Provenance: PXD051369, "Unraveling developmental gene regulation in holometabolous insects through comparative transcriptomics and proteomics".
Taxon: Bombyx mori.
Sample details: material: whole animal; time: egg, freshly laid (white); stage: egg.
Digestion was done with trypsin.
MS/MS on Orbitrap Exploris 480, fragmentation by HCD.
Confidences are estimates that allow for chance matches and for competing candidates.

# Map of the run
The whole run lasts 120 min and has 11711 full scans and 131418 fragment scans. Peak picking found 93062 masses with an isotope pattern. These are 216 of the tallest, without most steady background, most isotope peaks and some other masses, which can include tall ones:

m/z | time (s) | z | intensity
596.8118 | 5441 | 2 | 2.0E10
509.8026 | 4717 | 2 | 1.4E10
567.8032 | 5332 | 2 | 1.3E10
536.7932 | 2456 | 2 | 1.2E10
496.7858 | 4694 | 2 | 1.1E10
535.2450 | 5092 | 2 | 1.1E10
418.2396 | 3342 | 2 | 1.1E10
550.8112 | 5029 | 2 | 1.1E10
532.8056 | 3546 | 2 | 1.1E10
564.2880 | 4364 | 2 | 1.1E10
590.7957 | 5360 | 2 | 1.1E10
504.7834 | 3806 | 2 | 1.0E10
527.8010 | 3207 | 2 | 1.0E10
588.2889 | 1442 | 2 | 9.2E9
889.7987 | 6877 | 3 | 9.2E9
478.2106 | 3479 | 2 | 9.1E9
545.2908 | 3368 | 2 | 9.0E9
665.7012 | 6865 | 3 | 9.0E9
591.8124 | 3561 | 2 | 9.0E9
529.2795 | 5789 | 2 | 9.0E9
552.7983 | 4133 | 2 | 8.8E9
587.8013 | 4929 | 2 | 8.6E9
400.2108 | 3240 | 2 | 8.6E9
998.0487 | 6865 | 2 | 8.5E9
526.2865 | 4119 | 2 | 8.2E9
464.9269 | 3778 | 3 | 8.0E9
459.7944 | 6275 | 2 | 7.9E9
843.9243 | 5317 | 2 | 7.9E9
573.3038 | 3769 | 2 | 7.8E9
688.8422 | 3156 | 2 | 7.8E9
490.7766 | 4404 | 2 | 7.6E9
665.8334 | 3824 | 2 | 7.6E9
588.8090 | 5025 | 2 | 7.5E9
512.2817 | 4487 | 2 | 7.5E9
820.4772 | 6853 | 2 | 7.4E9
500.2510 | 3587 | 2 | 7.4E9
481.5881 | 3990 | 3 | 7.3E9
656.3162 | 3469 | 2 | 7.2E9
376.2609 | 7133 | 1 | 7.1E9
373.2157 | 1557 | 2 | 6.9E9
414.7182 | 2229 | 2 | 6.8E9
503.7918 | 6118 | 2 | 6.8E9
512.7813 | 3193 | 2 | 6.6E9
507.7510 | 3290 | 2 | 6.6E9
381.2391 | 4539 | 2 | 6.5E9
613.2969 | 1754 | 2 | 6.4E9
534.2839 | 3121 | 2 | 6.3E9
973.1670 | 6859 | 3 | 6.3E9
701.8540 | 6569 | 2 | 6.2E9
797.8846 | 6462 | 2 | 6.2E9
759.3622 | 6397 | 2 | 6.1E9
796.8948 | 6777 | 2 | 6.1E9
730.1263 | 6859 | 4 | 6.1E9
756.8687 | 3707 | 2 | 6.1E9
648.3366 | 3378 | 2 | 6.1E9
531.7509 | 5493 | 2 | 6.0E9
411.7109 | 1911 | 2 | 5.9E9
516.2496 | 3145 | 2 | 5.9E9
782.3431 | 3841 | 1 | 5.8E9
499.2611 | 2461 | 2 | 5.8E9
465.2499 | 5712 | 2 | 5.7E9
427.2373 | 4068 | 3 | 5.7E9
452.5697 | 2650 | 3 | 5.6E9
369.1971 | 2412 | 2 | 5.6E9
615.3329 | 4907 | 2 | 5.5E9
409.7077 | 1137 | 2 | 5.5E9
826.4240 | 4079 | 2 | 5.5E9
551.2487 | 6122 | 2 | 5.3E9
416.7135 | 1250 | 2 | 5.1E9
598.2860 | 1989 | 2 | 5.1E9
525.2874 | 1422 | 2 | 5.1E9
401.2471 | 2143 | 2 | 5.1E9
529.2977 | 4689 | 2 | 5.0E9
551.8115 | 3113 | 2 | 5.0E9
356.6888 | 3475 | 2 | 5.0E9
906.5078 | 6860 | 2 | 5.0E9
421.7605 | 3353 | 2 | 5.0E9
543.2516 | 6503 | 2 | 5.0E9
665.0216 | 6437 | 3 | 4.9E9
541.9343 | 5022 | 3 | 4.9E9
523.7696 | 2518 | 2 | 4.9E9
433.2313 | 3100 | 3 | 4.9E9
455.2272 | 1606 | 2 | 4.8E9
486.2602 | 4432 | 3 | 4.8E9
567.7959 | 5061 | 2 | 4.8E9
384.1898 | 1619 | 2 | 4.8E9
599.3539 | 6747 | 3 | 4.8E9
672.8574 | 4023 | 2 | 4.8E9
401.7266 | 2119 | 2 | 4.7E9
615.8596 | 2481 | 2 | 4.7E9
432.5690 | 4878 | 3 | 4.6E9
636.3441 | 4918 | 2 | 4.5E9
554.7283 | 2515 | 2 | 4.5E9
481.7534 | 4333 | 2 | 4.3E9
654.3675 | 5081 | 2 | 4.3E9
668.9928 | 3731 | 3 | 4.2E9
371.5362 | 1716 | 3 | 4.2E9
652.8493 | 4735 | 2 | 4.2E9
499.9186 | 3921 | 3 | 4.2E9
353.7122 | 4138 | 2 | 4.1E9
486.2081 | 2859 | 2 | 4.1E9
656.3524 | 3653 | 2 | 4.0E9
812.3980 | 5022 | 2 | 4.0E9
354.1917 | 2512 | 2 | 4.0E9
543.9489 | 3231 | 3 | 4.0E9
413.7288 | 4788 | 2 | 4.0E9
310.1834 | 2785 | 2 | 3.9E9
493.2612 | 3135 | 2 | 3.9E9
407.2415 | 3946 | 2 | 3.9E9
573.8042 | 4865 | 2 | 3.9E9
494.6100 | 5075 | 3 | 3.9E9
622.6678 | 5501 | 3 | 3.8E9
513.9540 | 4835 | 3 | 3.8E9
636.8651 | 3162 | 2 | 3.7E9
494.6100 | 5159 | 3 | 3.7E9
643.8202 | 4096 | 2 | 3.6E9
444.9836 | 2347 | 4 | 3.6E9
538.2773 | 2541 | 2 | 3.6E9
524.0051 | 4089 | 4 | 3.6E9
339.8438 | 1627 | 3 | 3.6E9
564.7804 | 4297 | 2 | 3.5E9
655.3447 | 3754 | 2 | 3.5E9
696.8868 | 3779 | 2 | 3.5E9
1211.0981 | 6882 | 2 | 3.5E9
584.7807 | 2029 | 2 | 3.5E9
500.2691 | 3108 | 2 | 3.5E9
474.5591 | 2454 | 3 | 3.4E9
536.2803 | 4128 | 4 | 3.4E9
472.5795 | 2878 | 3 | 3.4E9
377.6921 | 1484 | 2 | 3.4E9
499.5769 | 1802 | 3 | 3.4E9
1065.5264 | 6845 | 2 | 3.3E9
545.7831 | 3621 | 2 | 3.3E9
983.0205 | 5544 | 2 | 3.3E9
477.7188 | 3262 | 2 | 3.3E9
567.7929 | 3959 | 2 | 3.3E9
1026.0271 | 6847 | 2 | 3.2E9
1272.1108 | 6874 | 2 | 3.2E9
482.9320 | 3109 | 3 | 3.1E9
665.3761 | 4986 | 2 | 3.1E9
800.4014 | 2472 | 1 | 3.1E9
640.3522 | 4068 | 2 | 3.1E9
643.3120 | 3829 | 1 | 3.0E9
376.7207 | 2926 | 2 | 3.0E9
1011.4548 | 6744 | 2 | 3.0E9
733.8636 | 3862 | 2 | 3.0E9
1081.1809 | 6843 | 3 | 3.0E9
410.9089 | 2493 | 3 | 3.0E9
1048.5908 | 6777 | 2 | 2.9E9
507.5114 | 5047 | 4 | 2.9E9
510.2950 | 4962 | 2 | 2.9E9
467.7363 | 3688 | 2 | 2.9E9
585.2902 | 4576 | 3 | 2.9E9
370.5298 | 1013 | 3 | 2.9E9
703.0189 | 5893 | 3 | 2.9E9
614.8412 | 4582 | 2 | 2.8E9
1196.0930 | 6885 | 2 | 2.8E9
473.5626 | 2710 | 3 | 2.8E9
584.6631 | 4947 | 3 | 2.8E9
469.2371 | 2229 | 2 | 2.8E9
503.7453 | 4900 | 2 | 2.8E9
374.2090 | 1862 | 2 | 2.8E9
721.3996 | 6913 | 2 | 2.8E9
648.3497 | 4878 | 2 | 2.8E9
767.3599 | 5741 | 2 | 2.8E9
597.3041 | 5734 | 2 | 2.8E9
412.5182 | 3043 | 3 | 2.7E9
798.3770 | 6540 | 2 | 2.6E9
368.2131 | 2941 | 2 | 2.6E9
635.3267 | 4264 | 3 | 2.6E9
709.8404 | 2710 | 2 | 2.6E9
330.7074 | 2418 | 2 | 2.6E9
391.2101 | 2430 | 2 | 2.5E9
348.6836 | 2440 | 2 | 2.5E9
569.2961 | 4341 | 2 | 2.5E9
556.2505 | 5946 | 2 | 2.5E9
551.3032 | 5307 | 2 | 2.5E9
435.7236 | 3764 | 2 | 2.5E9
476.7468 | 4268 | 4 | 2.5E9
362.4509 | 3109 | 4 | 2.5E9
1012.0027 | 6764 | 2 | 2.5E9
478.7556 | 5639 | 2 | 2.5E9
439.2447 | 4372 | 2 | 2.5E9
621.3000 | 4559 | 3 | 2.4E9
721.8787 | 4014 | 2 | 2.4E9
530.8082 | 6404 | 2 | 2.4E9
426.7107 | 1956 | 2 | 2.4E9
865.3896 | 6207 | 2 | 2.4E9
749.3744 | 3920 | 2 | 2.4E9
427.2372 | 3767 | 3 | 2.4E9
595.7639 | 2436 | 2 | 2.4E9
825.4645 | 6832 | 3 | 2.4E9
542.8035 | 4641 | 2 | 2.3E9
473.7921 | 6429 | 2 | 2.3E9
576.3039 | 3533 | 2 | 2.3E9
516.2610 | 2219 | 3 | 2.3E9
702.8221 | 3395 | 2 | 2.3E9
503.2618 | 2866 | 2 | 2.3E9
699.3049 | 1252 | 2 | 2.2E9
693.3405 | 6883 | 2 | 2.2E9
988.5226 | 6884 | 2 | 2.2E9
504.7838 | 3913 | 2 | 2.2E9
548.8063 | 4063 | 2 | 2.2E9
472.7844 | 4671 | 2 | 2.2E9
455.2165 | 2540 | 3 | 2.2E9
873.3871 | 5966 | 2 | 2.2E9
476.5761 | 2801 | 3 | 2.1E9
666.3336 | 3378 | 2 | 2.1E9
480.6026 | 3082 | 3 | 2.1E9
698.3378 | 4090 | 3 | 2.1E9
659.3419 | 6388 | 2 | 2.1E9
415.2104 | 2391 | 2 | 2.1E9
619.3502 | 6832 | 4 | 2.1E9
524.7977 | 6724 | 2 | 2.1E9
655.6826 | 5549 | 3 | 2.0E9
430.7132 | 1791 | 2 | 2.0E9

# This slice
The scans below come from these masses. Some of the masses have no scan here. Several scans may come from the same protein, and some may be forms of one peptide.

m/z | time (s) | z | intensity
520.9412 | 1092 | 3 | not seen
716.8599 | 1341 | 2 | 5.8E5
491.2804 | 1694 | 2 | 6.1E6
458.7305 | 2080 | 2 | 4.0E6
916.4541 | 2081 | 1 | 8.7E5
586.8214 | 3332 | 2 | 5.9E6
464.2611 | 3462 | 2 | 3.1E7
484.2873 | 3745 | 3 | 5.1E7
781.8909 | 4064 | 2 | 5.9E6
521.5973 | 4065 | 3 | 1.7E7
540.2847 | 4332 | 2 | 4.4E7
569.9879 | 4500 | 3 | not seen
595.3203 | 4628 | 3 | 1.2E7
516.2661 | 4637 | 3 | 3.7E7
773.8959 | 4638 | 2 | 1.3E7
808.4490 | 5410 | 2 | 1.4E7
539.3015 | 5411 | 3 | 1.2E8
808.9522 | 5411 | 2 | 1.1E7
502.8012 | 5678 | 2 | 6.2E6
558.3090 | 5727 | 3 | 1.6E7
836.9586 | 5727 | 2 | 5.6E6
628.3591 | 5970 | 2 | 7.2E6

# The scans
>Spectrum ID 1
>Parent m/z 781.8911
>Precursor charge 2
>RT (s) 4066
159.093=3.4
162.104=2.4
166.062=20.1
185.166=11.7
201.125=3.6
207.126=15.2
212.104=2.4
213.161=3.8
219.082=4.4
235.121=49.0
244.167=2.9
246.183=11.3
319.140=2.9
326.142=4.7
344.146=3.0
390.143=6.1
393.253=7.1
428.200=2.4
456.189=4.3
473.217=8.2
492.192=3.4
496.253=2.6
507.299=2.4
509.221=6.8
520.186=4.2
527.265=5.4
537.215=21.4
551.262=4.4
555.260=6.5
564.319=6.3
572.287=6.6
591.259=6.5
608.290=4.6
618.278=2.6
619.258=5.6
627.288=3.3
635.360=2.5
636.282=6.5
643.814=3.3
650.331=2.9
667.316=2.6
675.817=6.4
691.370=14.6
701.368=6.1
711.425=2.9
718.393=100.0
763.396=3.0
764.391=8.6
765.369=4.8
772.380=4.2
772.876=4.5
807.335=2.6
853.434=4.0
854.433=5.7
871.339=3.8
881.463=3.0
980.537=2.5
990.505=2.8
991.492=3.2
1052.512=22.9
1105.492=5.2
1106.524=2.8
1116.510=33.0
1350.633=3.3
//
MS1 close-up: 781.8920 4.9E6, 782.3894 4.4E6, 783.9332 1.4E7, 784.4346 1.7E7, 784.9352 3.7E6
Suggested sequence: LVPHPNSYFM(ox)DVK
Estimated probability: 90%
Protein: 40S ribosomal protein S27 (RpS27, Q5UAL6)
Ions assigned:
1116.510 y9
1052.512 y9-CH4SO
185.166 a2
246.183 y2
675.817 y11++
213.161 b2
627.288 y10++
1350.633 y11
643.814 y11-CH4SO++
618.278 y10-H2O++

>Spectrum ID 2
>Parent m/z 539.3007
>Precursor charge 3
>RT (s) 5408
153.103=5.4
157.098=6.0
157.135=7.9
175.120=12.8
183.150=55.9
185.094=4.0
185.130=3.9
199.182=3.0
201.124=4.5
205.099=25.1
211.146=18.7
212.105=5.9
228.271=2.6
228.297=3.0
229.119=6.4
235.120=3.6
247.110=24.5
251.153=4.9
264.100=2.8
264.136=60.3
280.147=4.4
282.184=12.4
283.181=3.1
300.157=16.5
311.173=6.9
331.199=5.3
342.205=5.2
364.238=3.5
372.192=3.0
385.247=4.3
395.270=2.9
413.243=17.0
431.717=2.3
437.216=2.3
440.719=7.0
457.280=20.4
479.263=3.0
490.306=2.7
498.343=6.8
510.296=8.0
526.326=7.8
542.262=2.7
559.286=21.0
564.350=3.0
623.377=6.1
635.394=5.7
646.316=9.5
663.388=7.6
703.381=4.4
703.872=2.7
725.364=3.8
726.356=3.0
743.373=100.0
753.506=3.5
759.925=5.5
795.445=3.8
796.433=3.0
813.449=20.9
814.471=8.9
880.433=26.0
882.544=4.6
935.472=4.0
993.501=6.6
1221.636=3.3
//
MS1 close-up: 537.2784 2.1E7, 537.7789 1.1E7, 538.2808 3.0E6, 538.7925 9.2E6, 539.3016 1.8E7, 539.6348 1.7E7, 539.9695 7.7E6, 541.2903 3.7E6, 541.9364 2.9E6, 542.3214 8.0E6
Suggested sequence: PLAIDLLHPSPASER
Estimated probability: 99%
Protein: 40S ribosomal protein S27 (RpS27, Q5UAL6)
Ions assigned:
743.373 y7
183.150 a2
880.433 y8
559.286 y5
211.146 b2
413.243 int(LAID)
300.157 int(AID)
175.120 y1
282.184 b3
646.316 y6
510.296 b5
157.135 int(LA-CO)
440.719 y8++
229.119 int(ID)
623.377 b6
157.098 int(PS-CO)
759.925 y14++
342.205 int(IDL)
251.153 int(LH)
201.124 int(ID-CO)
280.147 y5++
703.381 y13++
185.094 int(PS)
185.130 int(LA)
725.364 y7-H2O
235.120 int(HP)
364.238 int(LLH)
1221.636 y11
479.263 int(DLLH)
726.356 y7-NH3
372.192 y7++
395.270 b4
542.262 y5-NH3
431.717 y8-H2O++

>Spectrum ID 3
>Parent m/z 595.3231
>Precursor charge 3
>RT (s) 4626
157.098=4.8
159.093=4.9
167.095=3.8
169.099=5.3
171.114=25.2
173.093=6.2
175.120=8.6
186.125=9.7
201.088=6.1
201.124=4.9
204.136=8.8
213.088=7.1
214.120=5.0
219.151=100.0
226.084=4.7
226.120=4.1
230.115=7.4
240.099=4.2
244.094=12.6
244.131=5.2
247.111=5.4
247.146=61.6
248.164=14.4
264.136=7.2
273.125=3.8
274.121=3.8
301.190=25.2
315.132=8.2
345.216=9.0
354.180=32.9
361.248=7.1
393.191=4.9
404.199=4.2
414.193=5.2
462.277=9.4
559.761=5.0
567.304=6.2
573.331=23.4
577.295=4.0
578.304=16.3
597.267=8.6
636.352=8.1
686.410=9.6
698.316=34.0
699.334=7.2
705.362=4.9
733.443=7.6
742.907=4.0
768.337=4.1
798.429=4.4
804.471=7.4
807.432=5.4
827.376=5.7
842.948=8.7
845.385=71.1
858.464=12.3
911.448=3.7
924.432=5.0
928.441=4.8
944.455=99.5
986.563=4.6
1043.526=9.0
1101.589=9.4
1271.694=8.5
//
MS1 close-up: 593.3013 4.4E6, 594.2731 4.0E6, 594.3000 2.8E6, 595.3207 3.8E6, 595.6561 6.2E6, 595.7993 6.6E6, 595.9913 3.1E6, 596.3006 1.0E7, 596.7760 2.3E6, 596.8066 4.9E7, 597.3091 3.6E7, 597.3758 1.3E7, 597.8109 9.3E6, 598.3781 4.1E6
Suggested sequence: VAENVGIDKGDIPDLTK
Estimated probability: 99%
Protein: ENTH domain-containing protein (A0A8R2DQD0)
Ions assigned:
171.114 b2
573.331 y5
248.164 y2
858.464 y8
686.410 y6
1101.589 y10
842.948 y16++
1271.694 y12
636.352 y12++
361.248 y3
807.432 y15++
986.563 y9
798.429 y15-H2O++
742.907 y14++

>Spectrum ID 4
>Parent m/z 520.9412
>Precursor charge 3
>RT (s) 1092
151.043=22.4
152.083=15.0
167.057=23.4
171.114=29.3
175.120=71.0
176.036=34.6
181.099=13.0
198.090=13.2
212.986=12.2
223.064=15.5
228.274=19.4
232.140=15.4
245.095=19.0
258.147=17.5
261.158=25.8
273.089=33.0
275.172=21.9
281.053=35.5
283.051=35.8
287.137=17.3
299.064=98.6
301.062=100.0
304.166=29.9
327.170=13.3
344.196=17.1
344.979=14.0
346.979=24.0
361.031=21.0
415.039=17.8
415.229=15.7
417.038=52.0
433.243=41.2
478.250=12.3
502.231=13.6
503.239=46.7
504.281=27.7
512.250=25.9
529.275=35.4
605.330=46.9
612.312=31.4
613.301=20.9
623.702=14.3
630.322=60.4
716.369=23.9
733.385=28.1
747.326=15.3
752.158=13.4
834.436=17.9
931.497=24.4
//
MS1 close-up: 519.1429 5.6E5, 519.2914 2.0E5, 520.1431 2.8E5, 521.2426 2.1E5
Suggested sequence: KGSAANTPTQTASAQK
Estimated probability: 99%
Protein: ENTH domain-containing protein (A0A8R2DQD0)
Ions assigned:
630.322 b7
605.330 y6
433.243 y4
529.275 b6
612.312 b7-H2O
733.385 y7
504.281 y5
512.250 b6-NH3
931.497 y9
716.369 y7-NH3
275.172 y2
613.301 b7-NH3
834.436 y8
258.147 y2-NH3
287.137 int(ANT)
344.196 b4
415.229 b5
327.170 b4-NH3

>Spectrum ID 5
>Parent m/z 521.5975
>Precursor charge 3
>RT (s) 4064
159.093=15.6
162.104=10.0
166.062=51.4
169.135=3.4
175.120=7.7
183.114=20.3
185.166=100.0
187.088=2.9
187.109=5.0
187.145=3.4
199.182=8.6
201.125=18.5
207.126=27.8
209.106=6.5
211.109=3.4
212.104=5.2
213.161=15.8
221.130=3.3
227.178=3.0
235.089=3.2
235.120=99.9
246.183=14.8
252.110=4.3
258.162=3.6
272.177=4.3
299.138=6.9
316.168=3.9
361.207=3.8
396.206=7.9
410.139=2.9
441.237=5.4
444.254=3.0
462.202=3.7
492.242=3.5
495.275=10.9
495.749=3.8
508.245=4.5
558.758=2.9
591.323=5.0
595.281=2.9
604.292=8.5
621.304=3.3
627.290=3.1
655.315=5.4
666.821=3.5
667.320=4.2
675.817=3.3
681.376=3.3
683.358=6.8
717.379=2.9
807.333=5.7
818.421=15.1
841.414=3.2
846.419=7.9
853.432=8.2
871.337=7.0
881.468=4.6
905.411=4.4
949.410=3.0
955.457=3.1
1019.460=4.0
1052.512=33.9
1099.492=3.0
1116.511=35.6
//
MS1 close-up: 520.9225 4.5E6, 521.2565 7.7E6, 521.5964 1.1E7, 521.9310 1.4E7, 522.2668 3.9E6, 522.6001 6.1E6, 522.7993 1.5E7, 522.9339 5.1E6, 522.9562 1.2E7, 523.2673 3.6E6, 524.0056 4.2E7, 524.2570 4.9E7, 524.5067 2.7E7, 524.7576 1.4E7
Same neutral mass as scan 1, in a different charge state and at about the same time. Recurring here: that scan's b2, y2, y9, y10++ and y11++.
Suggested sequence: LVPHPNSYFM(ox)DVK
Estimated probability: 99%
Protein: 40S ribosomal protein S27 (RpS27, Q5UAL6)
Ions assigned:
185.166 a2
1116.511 y9
1052.512 y9-CH4SO
213.161 b2
246.183 y2
299.138 int(PNS)
655.315 y5
508.245 y4
905.411 y7
1019.460 y8
361.207 y3
462.202 int(PNSY)
675.817 y11++
841.414 y7-CH4SO
955.457 y8-CH4SO
627.290 y10++
1099.492 y9-NH3
558.758 y9++
410.139 int(FM(ox)D)

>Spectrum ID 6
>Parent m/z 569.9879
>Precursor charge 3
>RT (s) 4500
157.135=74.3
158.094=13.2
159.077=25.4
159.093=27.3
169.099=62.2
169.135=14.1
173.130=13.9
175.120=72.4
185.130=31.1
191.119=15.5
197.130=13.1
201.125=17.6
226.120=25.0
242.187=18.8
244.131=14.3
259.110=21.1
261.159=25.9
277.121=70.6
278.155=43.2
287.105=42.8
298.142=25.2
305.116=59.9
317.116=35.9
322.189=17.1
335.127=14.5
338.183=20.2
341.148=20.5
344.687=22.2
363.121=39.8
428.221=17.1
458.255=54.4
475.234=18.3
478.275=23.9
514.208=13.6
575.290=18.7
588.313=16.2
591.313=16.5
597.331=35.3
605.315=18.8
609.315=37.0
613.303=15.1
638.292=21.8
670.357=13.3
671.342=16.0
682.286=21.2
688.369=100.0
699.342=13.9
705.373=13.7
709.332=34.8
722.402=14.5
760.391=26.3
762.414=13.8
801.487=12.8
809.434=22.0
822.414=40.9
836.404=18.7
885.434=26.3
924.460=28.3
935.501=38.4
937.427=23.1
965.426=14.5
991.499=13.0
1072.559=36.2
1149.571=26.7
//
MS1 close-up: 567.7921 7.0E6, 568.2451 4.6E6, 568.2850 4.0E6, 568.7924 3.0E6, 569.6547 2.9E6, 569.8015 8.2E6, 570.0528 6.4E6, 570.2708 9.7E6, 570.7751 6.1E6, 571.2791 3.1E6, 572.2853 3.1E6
Suggested sequence: ALITVHHLLAYGNER isolated at M+1
Estimated probability: 99%
Protein: ENTH domain-containing protein (A0A8R2DQD0)
Ions assigned:
157.135 a2
175.120 y1
822.414 y7
935.501 y8
1072.559 y9
709.332 y6
185.130 b2
638.292 y5
338.183 int(TVH)
605.315 y10++
475.234 y4
705.373 y12++
158.094 y1-NH3

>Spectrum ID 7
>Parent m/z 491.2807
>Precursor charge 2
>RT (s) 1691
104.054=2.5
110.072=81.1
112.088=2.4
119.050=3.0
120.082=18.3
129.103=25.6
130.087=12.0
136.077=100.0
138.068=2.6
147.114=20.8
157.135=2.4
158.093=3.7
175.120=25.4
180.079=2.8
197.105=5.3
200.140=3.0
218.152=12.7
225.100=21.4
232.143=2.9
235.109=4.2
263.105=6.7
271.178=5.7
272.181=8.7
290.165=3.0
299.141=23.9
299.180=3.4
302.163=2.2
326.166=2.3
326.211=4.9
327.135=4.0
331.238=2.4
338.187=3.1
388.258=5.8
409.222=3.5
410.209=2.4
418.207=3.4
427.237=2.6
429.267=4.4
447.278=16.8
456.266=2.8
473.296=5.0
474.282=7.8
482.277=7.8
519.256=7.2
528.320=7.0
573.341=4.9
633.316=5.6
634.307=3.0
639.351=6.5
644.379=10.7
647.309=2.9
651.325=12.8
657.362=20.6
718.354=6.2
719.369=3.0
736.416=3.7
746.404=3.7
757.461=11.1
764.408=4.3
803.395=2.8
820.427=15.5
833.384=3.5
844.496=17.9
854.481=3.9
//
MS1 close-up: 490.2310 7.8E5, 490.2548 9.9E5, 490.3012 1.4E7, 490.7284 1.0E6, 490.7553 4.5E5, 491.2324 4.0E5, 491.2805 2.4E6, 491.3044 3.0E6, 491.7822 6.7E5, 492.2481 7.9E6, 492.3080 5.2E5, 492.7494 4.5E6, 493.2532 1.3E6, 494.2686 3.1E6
Suggested sequence: HSIAGQGLAK
Estimated probability: 99%
Protein: ENTH domain-containing protein (A0A8R2DQD0)
Ions assigned:
110.072 imm H
129.103 y1-H2O
225.100 b2
147.114 y1
844.496 y9
651.325 b7
218.152 y2
130.087 y1-NH3
757.461 y8
644.379 y7
482.277 precursor-H2O++
388.258 y4
633.316 b7-H2O
197.105 a2
573.341 y6
764.408 b8
746.404 b8-H2O
736.416 a8
409.222 b4
338.187 b3
200.140 y2-H2O
331.238 y3
326.166 b7++

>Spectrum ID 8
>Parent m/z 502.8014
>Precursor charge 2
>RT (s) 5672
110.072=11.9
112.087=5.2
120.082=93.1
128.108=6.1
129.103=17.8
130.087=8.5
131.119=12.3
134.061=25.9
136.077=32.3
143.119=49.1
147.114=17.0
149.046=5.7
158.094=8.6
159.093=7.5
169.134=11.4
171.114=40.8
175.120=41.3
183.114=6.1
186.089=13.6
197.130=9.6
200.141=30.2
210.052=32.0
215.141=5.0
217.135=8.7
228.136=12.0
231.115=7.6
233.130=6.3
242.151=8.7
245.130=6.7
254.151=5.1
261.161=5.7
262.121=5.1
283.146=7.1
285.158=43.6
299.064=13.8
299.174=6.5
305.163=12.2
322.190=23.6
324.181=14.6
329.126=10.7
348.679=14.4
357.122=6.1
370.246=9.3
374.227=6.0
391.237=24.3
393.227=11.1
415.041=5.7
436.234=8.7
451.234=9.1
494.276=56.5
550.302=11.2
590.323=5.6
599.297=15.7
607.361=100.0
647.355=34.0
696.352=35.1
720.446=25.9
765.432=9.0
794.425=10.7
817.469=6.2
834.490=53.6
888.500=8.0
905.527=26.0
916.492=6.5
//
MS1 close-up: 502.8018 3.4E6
Suggested sequence: VANILTAFR
Estimated probability: 99%
Protein: Aladin seven-bladed propeller domain-containing protein (A0A8R1WIC4)
Ions assigned:
607.361 y5
120.082 imm F
494.276 y4
834.490 y7
143.119 a2
285.158 b3
175.120 y1
171.114 b2
200.141 int(NI-CO)
905.527 y8
720.446 y6
322.190 y2
186.089 int(AN)
305.163 y2-NH3
228.136 int(NI)
393.227 y3
197.130 int(LT-H2O)
158.094 y1-NH3
888.500 y8-NH3
299.174 int(ANI)
817.469 y7-NH3
112.087 imm R-NH3
215.141 int(LT)

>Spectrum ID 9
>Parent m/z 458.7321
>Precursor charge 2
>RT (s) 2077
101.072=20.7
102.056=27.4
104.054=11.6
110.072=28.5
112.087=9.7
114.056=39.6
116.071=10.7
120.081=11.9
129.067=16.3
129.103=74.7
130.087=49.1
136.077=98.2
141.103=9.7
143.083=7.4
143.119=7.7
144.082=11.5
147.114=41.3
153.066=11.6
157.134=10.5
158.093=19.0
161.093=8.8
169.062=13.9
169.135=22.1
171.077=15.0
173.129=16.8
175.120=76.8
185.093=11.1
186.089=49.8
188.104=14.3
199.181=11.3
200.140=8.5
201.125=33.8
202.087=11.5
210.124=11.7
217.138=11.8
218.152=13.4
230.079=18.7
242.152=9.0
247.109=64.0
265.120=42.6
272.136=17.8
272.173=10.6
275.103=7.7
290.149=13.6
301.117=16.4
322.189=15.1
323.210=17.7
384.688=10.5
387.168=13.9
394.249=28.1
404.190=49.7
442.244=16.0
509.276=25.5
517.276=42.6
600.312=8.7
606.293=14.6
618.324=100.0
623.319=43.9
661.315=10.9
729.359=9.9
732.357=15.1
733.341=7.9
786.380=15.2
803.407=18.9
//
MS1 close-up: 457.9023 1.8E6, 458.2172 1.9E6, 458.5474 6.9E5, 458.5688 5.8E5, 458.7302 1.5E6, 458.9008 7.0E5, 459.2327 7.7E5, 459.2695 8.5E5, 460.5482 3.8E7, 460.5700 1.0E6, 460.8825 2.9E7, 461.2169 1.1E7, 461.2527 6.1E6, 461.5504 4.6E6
Suggested sequence: (ac)-AGQTINDR
Estimated probability: 99%
Protein: ENTH domain-containing protein (A0A8R2DQD0)
Ions assigned:
618.324 y5
175.120 y1
404.190 y3
517.276 y4
114.056 b1
101.072 imm Q
158.093 y1-NH3
803.407 y7
272.136 y2-H2O
786.380 y7-NH3
171.077 b2
387.168 y3-NH3
290.149 y2
153.066 b2-H2O
729.359 y6-NH3
112.087 imm R-NH3
600.312 y5-H2O
143.083 a2

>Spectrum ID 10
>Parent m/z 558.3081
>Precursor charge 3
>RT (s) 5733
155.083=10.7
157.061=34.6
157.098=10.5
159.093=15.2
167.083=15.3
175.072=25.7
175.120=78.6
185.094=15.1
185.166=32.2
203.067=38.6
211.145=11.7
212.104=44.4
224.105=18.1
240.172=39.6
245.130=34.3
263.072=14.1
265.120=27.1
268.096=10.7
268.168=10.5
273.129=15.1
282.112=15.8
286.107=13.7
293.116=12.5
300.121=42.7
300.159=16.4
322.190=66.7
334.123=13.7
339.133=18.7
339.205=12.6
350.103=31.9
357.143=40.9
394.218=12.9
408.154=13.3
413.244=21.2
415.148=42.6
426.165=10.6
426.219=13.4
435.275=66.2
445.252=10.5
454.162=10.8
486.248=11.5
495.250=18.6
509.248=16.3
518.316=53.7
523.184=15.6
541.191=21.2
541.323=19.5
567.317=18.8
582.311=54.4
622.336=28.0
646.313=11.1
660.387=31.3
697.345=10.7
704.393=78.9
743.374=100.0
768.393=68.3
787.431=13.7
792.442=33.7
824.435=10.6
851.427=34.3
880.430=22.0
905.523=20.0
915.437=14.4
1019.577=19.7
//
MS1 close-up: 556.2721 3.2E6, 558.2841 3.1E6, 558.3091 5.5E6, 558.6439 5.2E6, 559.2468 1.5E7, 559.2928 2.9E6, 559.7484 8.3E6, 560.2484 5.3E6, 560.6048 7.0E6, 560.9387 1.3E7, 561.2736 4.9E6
Compared with scan 2, the neutral mass is about 57.02 Da heavier. The peaks in common include scan 2's y1, y6, y7 and y8. Moved by the same mass: that scan's b2 to 268.168, b3 to 339.205, b5 to 567.317.
Suggested sequence: (cam)-PLAIDLLHPSPASER
Estimated probability: 85%
Close rivals: another sequence or form 15%
Protein: 40S ribosomal protein S27 (RpS27, Q5UAL6)
Ions assigned:
743.374 y7
175.120 y1
240.172 a2
880.430 y8
567.317 b5
339.205 b3
646.313 y6
155.083 b1
268.168 b2

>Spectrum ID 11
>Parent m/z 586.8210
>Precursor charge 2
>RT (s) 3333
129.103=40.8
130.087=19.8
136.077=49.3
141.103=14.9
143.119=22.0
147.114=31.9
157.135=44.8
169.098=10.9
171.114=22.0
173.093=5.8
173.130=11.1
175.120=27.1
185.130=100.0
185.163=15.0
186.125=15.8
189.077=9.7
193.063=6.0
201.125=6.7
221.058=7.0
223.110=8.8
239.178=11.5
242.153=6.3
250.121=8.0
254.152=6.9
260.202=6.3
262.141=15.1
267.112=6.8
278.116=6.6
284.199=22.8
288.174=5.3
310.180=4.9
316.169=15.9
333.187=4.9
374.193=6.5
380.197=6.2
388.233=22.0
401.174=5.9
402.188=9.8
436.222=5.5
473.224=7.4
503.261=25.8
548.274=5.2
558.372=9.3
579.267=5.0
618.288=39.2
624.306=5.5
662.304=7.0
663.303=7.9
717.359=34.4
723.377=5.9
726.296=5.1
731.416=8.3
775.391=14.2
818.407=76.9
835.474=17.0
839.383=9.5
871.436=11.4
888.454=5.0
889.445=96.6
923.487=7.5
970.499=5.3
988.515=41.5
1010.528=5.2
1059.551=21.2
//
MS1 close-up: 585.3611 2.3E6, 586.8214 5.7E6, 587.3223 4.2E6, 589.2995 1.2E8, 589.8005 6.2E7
Suggested sequence: IAVATVDDNVR
Estimated probability: 99%
Protein: Aladin seven-bladed propeller domain-containing protein (A0A8R1WIC4)
Ions assigned:
185.130 b2
889.445 y8
818.407 y7
157.135 a2
988.515 y9
618.288 y5
717.359 y6
175.120 y1
503.261 y4
284.199 b3
171.114 int(AV)
388.233 y3
143.119 int(AV-CO)
1059.551 y10
871.436 y8-H2O
173.130 int(TV-CO)
201.125 int(TV)
242.153 int(AVA)
173.093 int(AT)
436.222 y8-H2O++
970.499 y9-H2O

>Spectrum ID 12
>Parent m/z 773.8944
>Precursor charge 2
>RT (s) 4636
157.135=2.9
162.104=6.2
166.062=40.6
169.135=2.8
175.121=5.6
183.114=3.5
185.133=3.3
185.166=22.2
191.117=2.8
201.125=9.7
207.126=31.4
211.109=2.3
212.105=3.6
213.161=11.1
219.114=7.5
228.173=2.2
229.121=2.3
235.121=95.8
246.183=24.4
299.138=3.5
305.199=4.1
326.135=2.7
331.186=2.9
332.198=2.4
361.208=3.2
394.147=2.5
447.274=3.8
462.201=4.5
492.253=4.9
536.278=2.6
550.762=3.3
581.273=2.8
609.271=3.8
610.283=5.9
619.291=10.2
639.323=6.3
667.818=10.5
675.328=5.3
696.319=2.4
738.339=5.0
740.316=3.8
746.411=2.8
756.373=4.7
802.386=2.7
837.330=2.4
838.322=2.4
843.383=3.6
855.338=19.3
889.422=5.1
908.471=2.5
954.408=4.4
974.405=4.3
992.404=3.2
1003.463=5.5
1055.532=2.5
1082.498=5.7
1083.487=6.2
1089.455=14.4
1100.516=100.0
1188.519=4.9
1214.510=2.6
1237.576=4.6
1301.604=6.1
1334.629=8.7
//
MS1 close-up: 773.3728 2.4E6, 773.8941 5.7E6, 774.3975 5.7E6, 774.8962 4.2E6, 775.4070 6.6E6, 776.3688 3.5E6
Relative to scan 1, the neutral mass is about 15.99 Da lighter. Shared peaks include that scan's b2 and y2. Shifted by that mass, divided by the ion's charge: that scan's y9 to 1100.516, y10++ to 619.291, y11 to 1334.629, y11++ to 667.818.
Suggested sequence: LVPHPNSYFMDVK
Estimated probability: 99%
Protein: 40S ribosomal protein S27 (RpS27, Q5UAL6)
Ions assigned:
1100.516 y9
235.121 int(PH)
207.126 int(PH-CO)
246.183 y2
185.166 a2
213.161 b2
667.818 y11++
619.291 y10++
1334.629 y11
639.323 y5
1083.487 y9-NH3
1301.604 b11
610.283 y10-H2O++
1082.498 y9-H2O
1003.463 y8
889.422 y7
492.253 y4
1237.576 y10
462.201 int(PNSY)
447.274 b4
740.316 int(PNSYFM)
609.271 int(PNSYF)
212.105 int(PN)
299.138 int(PNS)
550.762 y9++
361.208 y3
802.386 y6
394.147 int(FMD)
1055.532 b9
908.471 b8
696.319 int(PHPNSY)
228.173 y2-H2O

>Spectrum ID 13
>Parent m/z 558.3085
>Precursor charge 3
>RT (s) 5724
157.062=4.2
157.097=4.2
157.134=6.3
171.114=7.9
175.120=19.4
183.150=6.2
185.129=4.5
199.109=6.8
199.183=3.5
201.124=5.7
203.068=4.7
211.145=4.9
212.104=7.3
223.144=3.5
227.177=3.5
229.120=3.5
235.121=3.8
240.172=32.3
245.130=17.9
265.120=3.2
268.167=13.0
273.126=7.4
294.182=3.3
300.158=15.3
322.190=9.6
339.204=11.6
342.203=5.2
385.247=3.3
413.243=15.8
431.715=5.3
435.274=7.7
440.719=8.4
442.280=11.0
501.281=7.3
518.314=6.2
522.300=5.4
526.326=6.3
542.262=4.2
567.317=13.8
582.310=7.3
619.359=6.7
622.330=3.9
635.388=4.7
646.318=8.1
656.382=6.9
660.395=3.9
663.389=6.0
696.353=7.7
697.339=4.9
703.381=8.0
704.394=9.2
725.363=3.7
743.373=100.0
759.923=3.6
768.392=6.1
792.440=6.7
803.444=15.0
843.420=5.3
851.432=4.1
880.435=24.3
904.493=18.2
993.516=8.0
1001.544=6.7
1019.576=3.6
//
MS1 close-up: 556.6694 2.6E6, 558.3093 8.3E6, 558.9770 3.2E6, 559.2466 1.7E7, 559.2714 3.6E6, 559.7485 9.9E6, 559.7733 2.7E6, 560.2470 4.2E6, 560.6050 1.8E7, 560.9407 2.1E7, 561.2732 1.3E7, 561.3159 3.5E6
The same precursor as scan 10 and at about the same time. The peaks in common include that scan's b2, b3, b5, y1, y6, y7 and y8.
Suggested sequence: (cam)-PLAIDLLHPSPASER
Estimated probability: 90%
Protein: 40S ribosomal protein S27 (RpS27, Q5UAL6)
Ions assigned:
743.373 y7
240.172 a2
880.435 y8
175.120 y1
413.243 int(LAID)
300.158 int(AID)
567.317 b5
268.167 b2
339.204 b3
440.719 y8++
646.318 y6
703.381 y13++
993.516 y9
157.134 int(LA-CO)
201.124 int(ID-CO)
431.715 y8-H2O++
342.203 int(IDL)
185.129 int(LA)
542.262 y5-NH3
235.121 int(HP)
725.363 y7-H2O
759.923 y14++
227.177 int(LL)
199.183 int(LL-CO)
229.120 int(ID)

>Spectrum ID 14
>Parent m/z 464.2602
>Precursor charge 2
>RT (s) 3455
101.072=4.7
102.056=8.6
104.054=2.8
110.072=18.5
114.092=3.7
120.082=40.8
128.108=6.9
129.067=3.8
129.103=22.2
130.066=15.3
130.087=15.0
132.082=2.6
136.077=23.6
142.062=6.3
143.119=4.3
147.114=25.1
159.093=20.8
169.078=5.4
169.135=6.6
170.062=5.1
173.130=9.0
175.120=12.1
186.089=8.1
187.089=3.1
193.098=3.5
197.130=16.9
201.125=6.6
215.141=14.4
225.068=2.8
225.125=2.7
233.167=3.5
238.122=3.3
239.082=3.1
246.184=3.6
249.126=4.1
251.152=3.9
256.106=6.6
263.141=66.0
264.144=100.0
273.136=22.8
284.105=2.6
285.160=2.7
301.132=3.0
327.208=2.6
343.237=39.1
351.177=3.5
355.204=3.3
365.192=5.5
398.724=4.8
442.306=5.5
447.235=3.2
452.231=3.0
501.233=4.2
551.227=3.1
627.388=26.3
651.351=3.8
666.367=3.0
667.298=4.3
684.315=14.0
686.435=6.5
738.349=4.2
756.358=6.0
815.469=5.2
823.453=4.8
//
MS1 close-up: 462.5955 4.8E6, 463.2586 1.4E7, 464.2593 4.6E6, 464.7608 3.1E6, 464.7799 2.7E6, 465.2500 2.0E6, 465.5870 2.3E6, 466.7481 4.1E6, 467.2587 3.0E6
Suggested sequence: NWGQVPVK
Estimated probability: 99%
Protein: Aladin seven-bladed propeller domain-containing protein (A0A8R1WIC4)
Ions assigned:
343.237 y3
627.388 y6
147.114 y1
273.136 a2
129.103 y1-H2O
159.093 imm W
130.087 y1-NH3
442.306 y4
398.724 y7-NH3++
101.072 imm Q
246.184 y2
301.132 b2
285.160 int(GQV)
284.105 b2-NH3

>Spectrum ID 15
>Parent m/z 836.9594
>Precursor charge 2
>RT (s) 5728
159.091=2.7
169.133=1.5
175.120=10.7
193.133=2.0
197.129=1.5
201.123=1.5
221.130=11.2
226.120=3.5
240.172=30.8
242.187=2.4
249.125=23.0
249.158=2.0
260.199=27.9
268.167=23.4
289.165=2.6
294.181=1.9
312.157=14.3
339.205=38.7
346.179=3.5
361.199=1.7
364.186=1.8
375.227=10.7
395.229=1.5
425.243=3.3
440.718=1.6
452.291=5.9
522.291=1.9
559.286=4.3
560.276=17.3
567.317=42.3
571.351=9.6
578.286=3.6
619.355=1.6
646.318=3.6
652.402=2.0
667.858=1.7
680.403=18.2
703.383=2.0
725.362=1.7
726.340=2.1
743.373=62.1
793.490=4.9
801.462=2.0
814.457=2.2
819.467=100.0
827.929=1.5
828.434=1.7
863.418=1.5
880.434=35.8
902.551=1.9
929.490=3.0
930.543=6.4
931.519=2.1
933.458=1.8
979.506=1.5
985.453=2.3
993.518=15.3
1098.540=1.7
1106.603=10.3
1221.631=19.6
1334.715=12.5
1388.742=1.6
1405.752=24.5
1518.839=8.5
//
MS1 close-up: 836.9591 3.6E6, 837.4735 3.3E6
Same neutral mass as scan 13, at another charge and at about the same time. The peaks in common include that scan's b5, y1, y6, y7, y8, y8++, y9 and y13++.
Suggested sequence: (cam)-PLAIDLLHPSPASER
Estimated probability: 90%
Protein: 40S ribosomal protein S27 (RpS27, Q5UAL6)
Ions assigned:
743.373 y7
567.317 b5
339.205 b3
880.434 y8
240.172 a2
1405.752 y13
268.167 b2
1221.631 y11
680.403 b6
993.518 y9
1334.715 y12
175.120 y1
1106.603 y10
1518.839 y14
930.543 b8
452.291 b4
793.490 b7
559.286 y5
646.318 y6
726.340 y7-NH3
703.383 y13++
902.551 a8
667.858 y12++
725.362 y7-H2O
440.718 y8++

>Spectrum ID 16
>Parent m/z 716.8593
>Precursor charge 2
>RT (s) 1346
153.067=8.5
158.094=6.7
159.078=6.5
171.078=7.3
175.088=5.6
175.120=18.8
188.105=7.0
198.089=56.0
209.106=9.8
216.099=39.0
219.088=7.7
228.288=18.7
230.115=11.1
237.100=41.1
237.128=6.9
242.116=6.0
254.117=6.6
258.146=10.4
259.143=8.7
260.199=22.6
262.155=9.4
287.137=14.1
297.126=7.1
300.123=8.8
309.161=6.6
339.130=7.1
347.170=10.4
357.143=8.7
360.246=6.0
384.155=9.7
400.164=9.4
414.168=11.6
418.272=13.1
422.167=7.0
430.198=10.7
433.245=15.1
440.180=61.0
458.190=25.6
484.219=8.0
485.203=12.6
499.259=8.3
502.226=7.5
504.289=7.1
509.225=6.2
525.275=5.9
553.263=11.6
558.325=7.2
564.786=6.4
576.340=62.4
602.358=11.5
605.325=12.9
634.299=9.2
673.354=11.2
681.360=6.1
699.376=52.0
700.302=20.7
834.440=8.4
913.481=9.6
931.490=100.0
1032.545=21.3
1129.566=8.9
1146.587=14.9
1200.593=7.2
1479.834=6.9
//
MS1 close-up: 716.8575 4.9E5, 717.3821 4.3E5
Relative to scan 4, this peptide measures about 128.10 Da lighter. The peaks in common include scan 4's y4, y5, y6, y8 and y9. Shifted by that mass: that scan's b4 to 216.099 (b3 here), b5 to 287.137 (b4 here), b7 to 502.226 (b6 here).
Suggested sequence: GSAANTPTQTASAQK
Estimated probability: 99%
Protein: ENTH domain-containing protein (A0A8R2DQD0)
Ions assigned:
931.490 y9
198.089 b3-H2O
216.099 b3
1032.545 y10
433.245 y4
1146.587 y11
287.137 b4
605.325 y6
485.203 b6-NH3
230.115 int(SAA)
258.146 y2-NH3
384.155 b5-NH3
913.481 y9-H2O
1129.566 y11-NH3
259.143 a4
834.440 y8
484.219 b6-H2O
502.226 b6
1200.593 y12-NH3
504.289 y5
188.105 a3
564.786 y11-H2O++

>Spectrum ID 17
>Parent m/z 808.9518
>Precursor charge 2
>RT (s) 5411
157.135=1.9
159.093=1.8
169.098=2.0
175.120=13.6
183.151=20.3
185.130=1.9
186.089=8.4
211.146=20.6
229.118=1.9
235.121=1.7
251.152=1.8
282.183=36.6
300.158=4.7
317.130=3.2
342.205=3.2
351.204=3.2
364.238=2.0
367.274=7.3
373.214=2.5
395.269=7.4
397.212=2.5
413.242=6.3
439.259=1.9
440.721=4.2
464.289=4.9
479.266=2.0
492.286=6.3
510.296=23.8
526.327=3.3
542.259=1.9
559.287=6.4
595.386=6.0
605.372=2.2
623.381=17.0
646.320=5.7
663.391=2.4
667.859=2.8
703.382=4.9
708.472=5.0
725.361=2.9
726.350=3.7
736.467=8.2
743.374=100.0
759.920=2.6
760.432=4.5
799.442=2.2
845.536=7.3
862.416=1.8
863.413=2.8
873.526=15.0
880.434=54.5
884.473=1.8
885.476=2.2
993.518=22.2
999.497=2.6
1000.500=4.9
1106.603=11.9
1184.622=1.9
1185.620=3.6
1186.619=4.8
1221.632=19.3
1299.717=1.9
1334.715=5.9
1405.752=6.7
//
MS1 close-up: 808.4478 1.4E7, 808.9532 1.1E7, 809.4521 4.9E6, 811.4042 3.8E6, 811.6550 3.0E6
Suggested sequence: PLAIDLLHPSPASER isolated at M+1
Estimated probability: 99%
Protein: 40S ribosomal protein S27 (RpS27, Q5UAL6)
Ions assigned:
743.374 y7
880.434 y8
282.183 b3
510.296 b5
993.518 y9
211.146 b2
183.151 a2
1221.632 y11
623.381 b6
873.526 b8
175.120 y1
1106.603 y10
736.467 b7
395.269 b4
845.536 a8
367.274 a4
1405.752 y13
559.287 y5
492.286 b5-H2O
413.242 int(LAID)
595.386 a6
1334.715 y12
646.320 y6
708.472 a7
703.382 y13++
300.158 int(AID)
440.721 y8++
726.350 y7-NH3
342.205 int(IDL)
725.361 y7-H2O
863.413 y8-NH3
667.859 y12++
759.920 y14++
605.372 b6-H2O
799.442 precursor-H2O++
169.098 int(PA)
479.266 int(DLLH)
364.238 int(LLH)
157.135 int(LA-CO)
542.259 y5-NH3
229.118 int(ID)
185.130 int(LA)
862.416 y8-H2O
251.152 int(LH)
235.121 int(HP)

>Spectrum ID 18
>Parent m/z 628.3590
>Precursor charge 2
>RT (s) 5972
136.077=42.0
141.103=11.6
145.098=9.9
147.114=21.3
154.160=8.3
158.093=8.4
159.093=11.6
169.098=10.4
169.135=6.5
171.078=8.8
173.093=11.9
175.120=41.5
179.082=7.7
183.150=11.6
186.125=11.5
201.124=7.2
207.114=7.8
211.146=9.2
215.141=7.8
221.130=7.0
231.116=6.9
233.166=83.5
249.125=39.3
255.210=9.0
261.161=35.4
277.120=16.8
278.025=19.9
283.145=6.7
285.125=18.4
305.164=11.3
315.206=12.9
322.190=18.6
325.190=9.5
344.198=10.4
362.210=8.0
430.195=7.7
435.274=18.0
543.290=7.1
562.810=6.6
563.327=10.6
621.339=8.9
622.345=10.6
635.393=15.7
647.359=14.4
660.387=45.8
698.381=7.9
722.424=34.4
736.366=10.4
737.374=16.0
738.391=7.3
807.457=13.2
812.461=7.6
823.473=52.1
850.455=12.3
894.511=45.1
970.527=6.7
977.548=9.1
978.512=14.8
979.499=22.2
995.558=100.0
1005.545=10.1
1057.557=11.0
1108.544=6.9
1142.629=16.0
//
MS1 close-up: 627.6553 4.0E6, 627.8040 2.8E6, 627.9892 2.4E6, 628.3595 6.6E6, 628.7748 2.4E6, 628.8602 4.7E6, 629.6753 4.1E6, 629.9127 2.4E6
Suggested sequence: IFTATSSIIFR
Estimated probability: 99%
Protein: Aladin seven-bladed propeller domain-containing protein (A0A8R1WIC4)
Ions assigned:
995.558 y9
233.166 a2
823.473 y7
894.511 y8
175.120 y1
249.125 int(FT)
261.161 b2
722.424 y6
322.190 y2
435.274 y3
1142.629 y10
635.393 y5
173.093 int(TA)
305.164 y2-NH3
344.198 b3-H2O
145.098 int(TA-CO)
977.548 y9-H2O
158.093 y1-NH3
362.210 b3
201.124 int(SI)
221.130 int(FT-CO)
231.116 int(FT-H2O)
562.810 y10-H2O++

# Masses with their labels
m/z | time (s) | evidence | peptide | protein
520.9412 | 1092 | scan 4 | KGSAANTPTQTASAQK | ENTH domain-containing protein (A0A8R2DQD0)
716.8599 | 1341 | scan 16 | GSAANTPTQTASAQK | ENTH domain-containing protein (A0A8R2DQD0)
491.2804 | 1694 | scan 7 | HSIAGQGLAK | ENTH domain-containing protein (A0A8R2DQD0)
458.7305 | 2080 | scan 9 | (ac)-AGQTINDR | ENTH domain-containing protein (A0A8R2DQD0)
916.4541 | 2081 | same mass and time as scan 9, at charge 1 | (ac)-AGQTINDR | ENTH domain-containing protein (A0A8R2DQD0)
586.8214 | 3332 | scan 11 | IAVATVDDNVR | Aladin seven-bladed propeller domain-containing protein (A0A8R1WIC4)
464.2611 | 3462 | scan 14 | NWGQVPVK | Aladin seven-bladed propeller domain-containing protein (A0A8R1WIC4)
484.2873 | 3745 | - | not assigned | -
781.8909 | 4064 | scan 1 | LVPHPNSYFM(ox)DVK | RpS27
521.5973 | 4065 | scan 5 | LVPHPNSYFM(ox)DVK | RpS27
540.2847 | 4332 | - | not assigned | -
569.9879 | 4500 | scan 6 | ALITVHHLLAYGNER isolated at M+1 | ENTH domain-containing protein (A0A8R2DQD0)
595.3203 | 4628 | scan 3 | VAENVGIDKGDIPDLTK | ENTH domain-containing protein (A0A8R2DQD0)
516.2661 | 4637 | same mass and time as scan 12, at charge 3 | LVPHPNSYFMDVK | RpS27
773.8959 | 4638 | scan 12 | LVPHPNSYFMDVK | RpS27
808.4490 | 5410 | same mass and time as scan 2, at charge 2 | PLAIDLLHPSPASER | RpS27
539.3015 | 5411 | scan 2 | PLAIDLLHPSPASER | RpS27
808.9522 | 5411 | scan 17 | PLAIDLLHPSPASER isolated at M+1 | RpS27
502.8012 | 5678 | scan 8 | VANILTAFR | Aladin seven-bladed propeller domain-containing protein (A0A8R1WIC4)
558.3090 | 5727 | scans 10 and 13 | (cam)-PLAIDLLHPSPASER | RpS27
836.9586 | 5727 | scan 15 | (cam)-PLAIDLLHPSPASER | RpS27
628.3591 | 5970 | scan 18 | IFTATSSIIFR | Aladin seven-bladed propeller domain-containing protein (A0A8R1WIC4)

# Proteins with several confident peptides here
- Scans 1, 2, 5, 10, 12, 13, 15 and 17: 2 peptides of 40S ribosomal protein S27 (RpS27, Q5UAL6). These scans cover residues 2-16 and 24-36 of its 84 residues.
- Scans 3, 4, 6, 7, 9 and 16: 6 peptides of ENTH domain-containing protein (A0A8R2DQD0). These scans cover residues 2-9, 15-24, 78-92, 261-277 and 297-312 of its 720 residues.
- Scans 8, 11, 14 and 18: 4 peptides of Aladin seven-bladed propeller domain-containing protein (A0A8R1WIC4). These scans cover residues 116-124, 147-154, 165-175 and 301-311 of its 474 residues.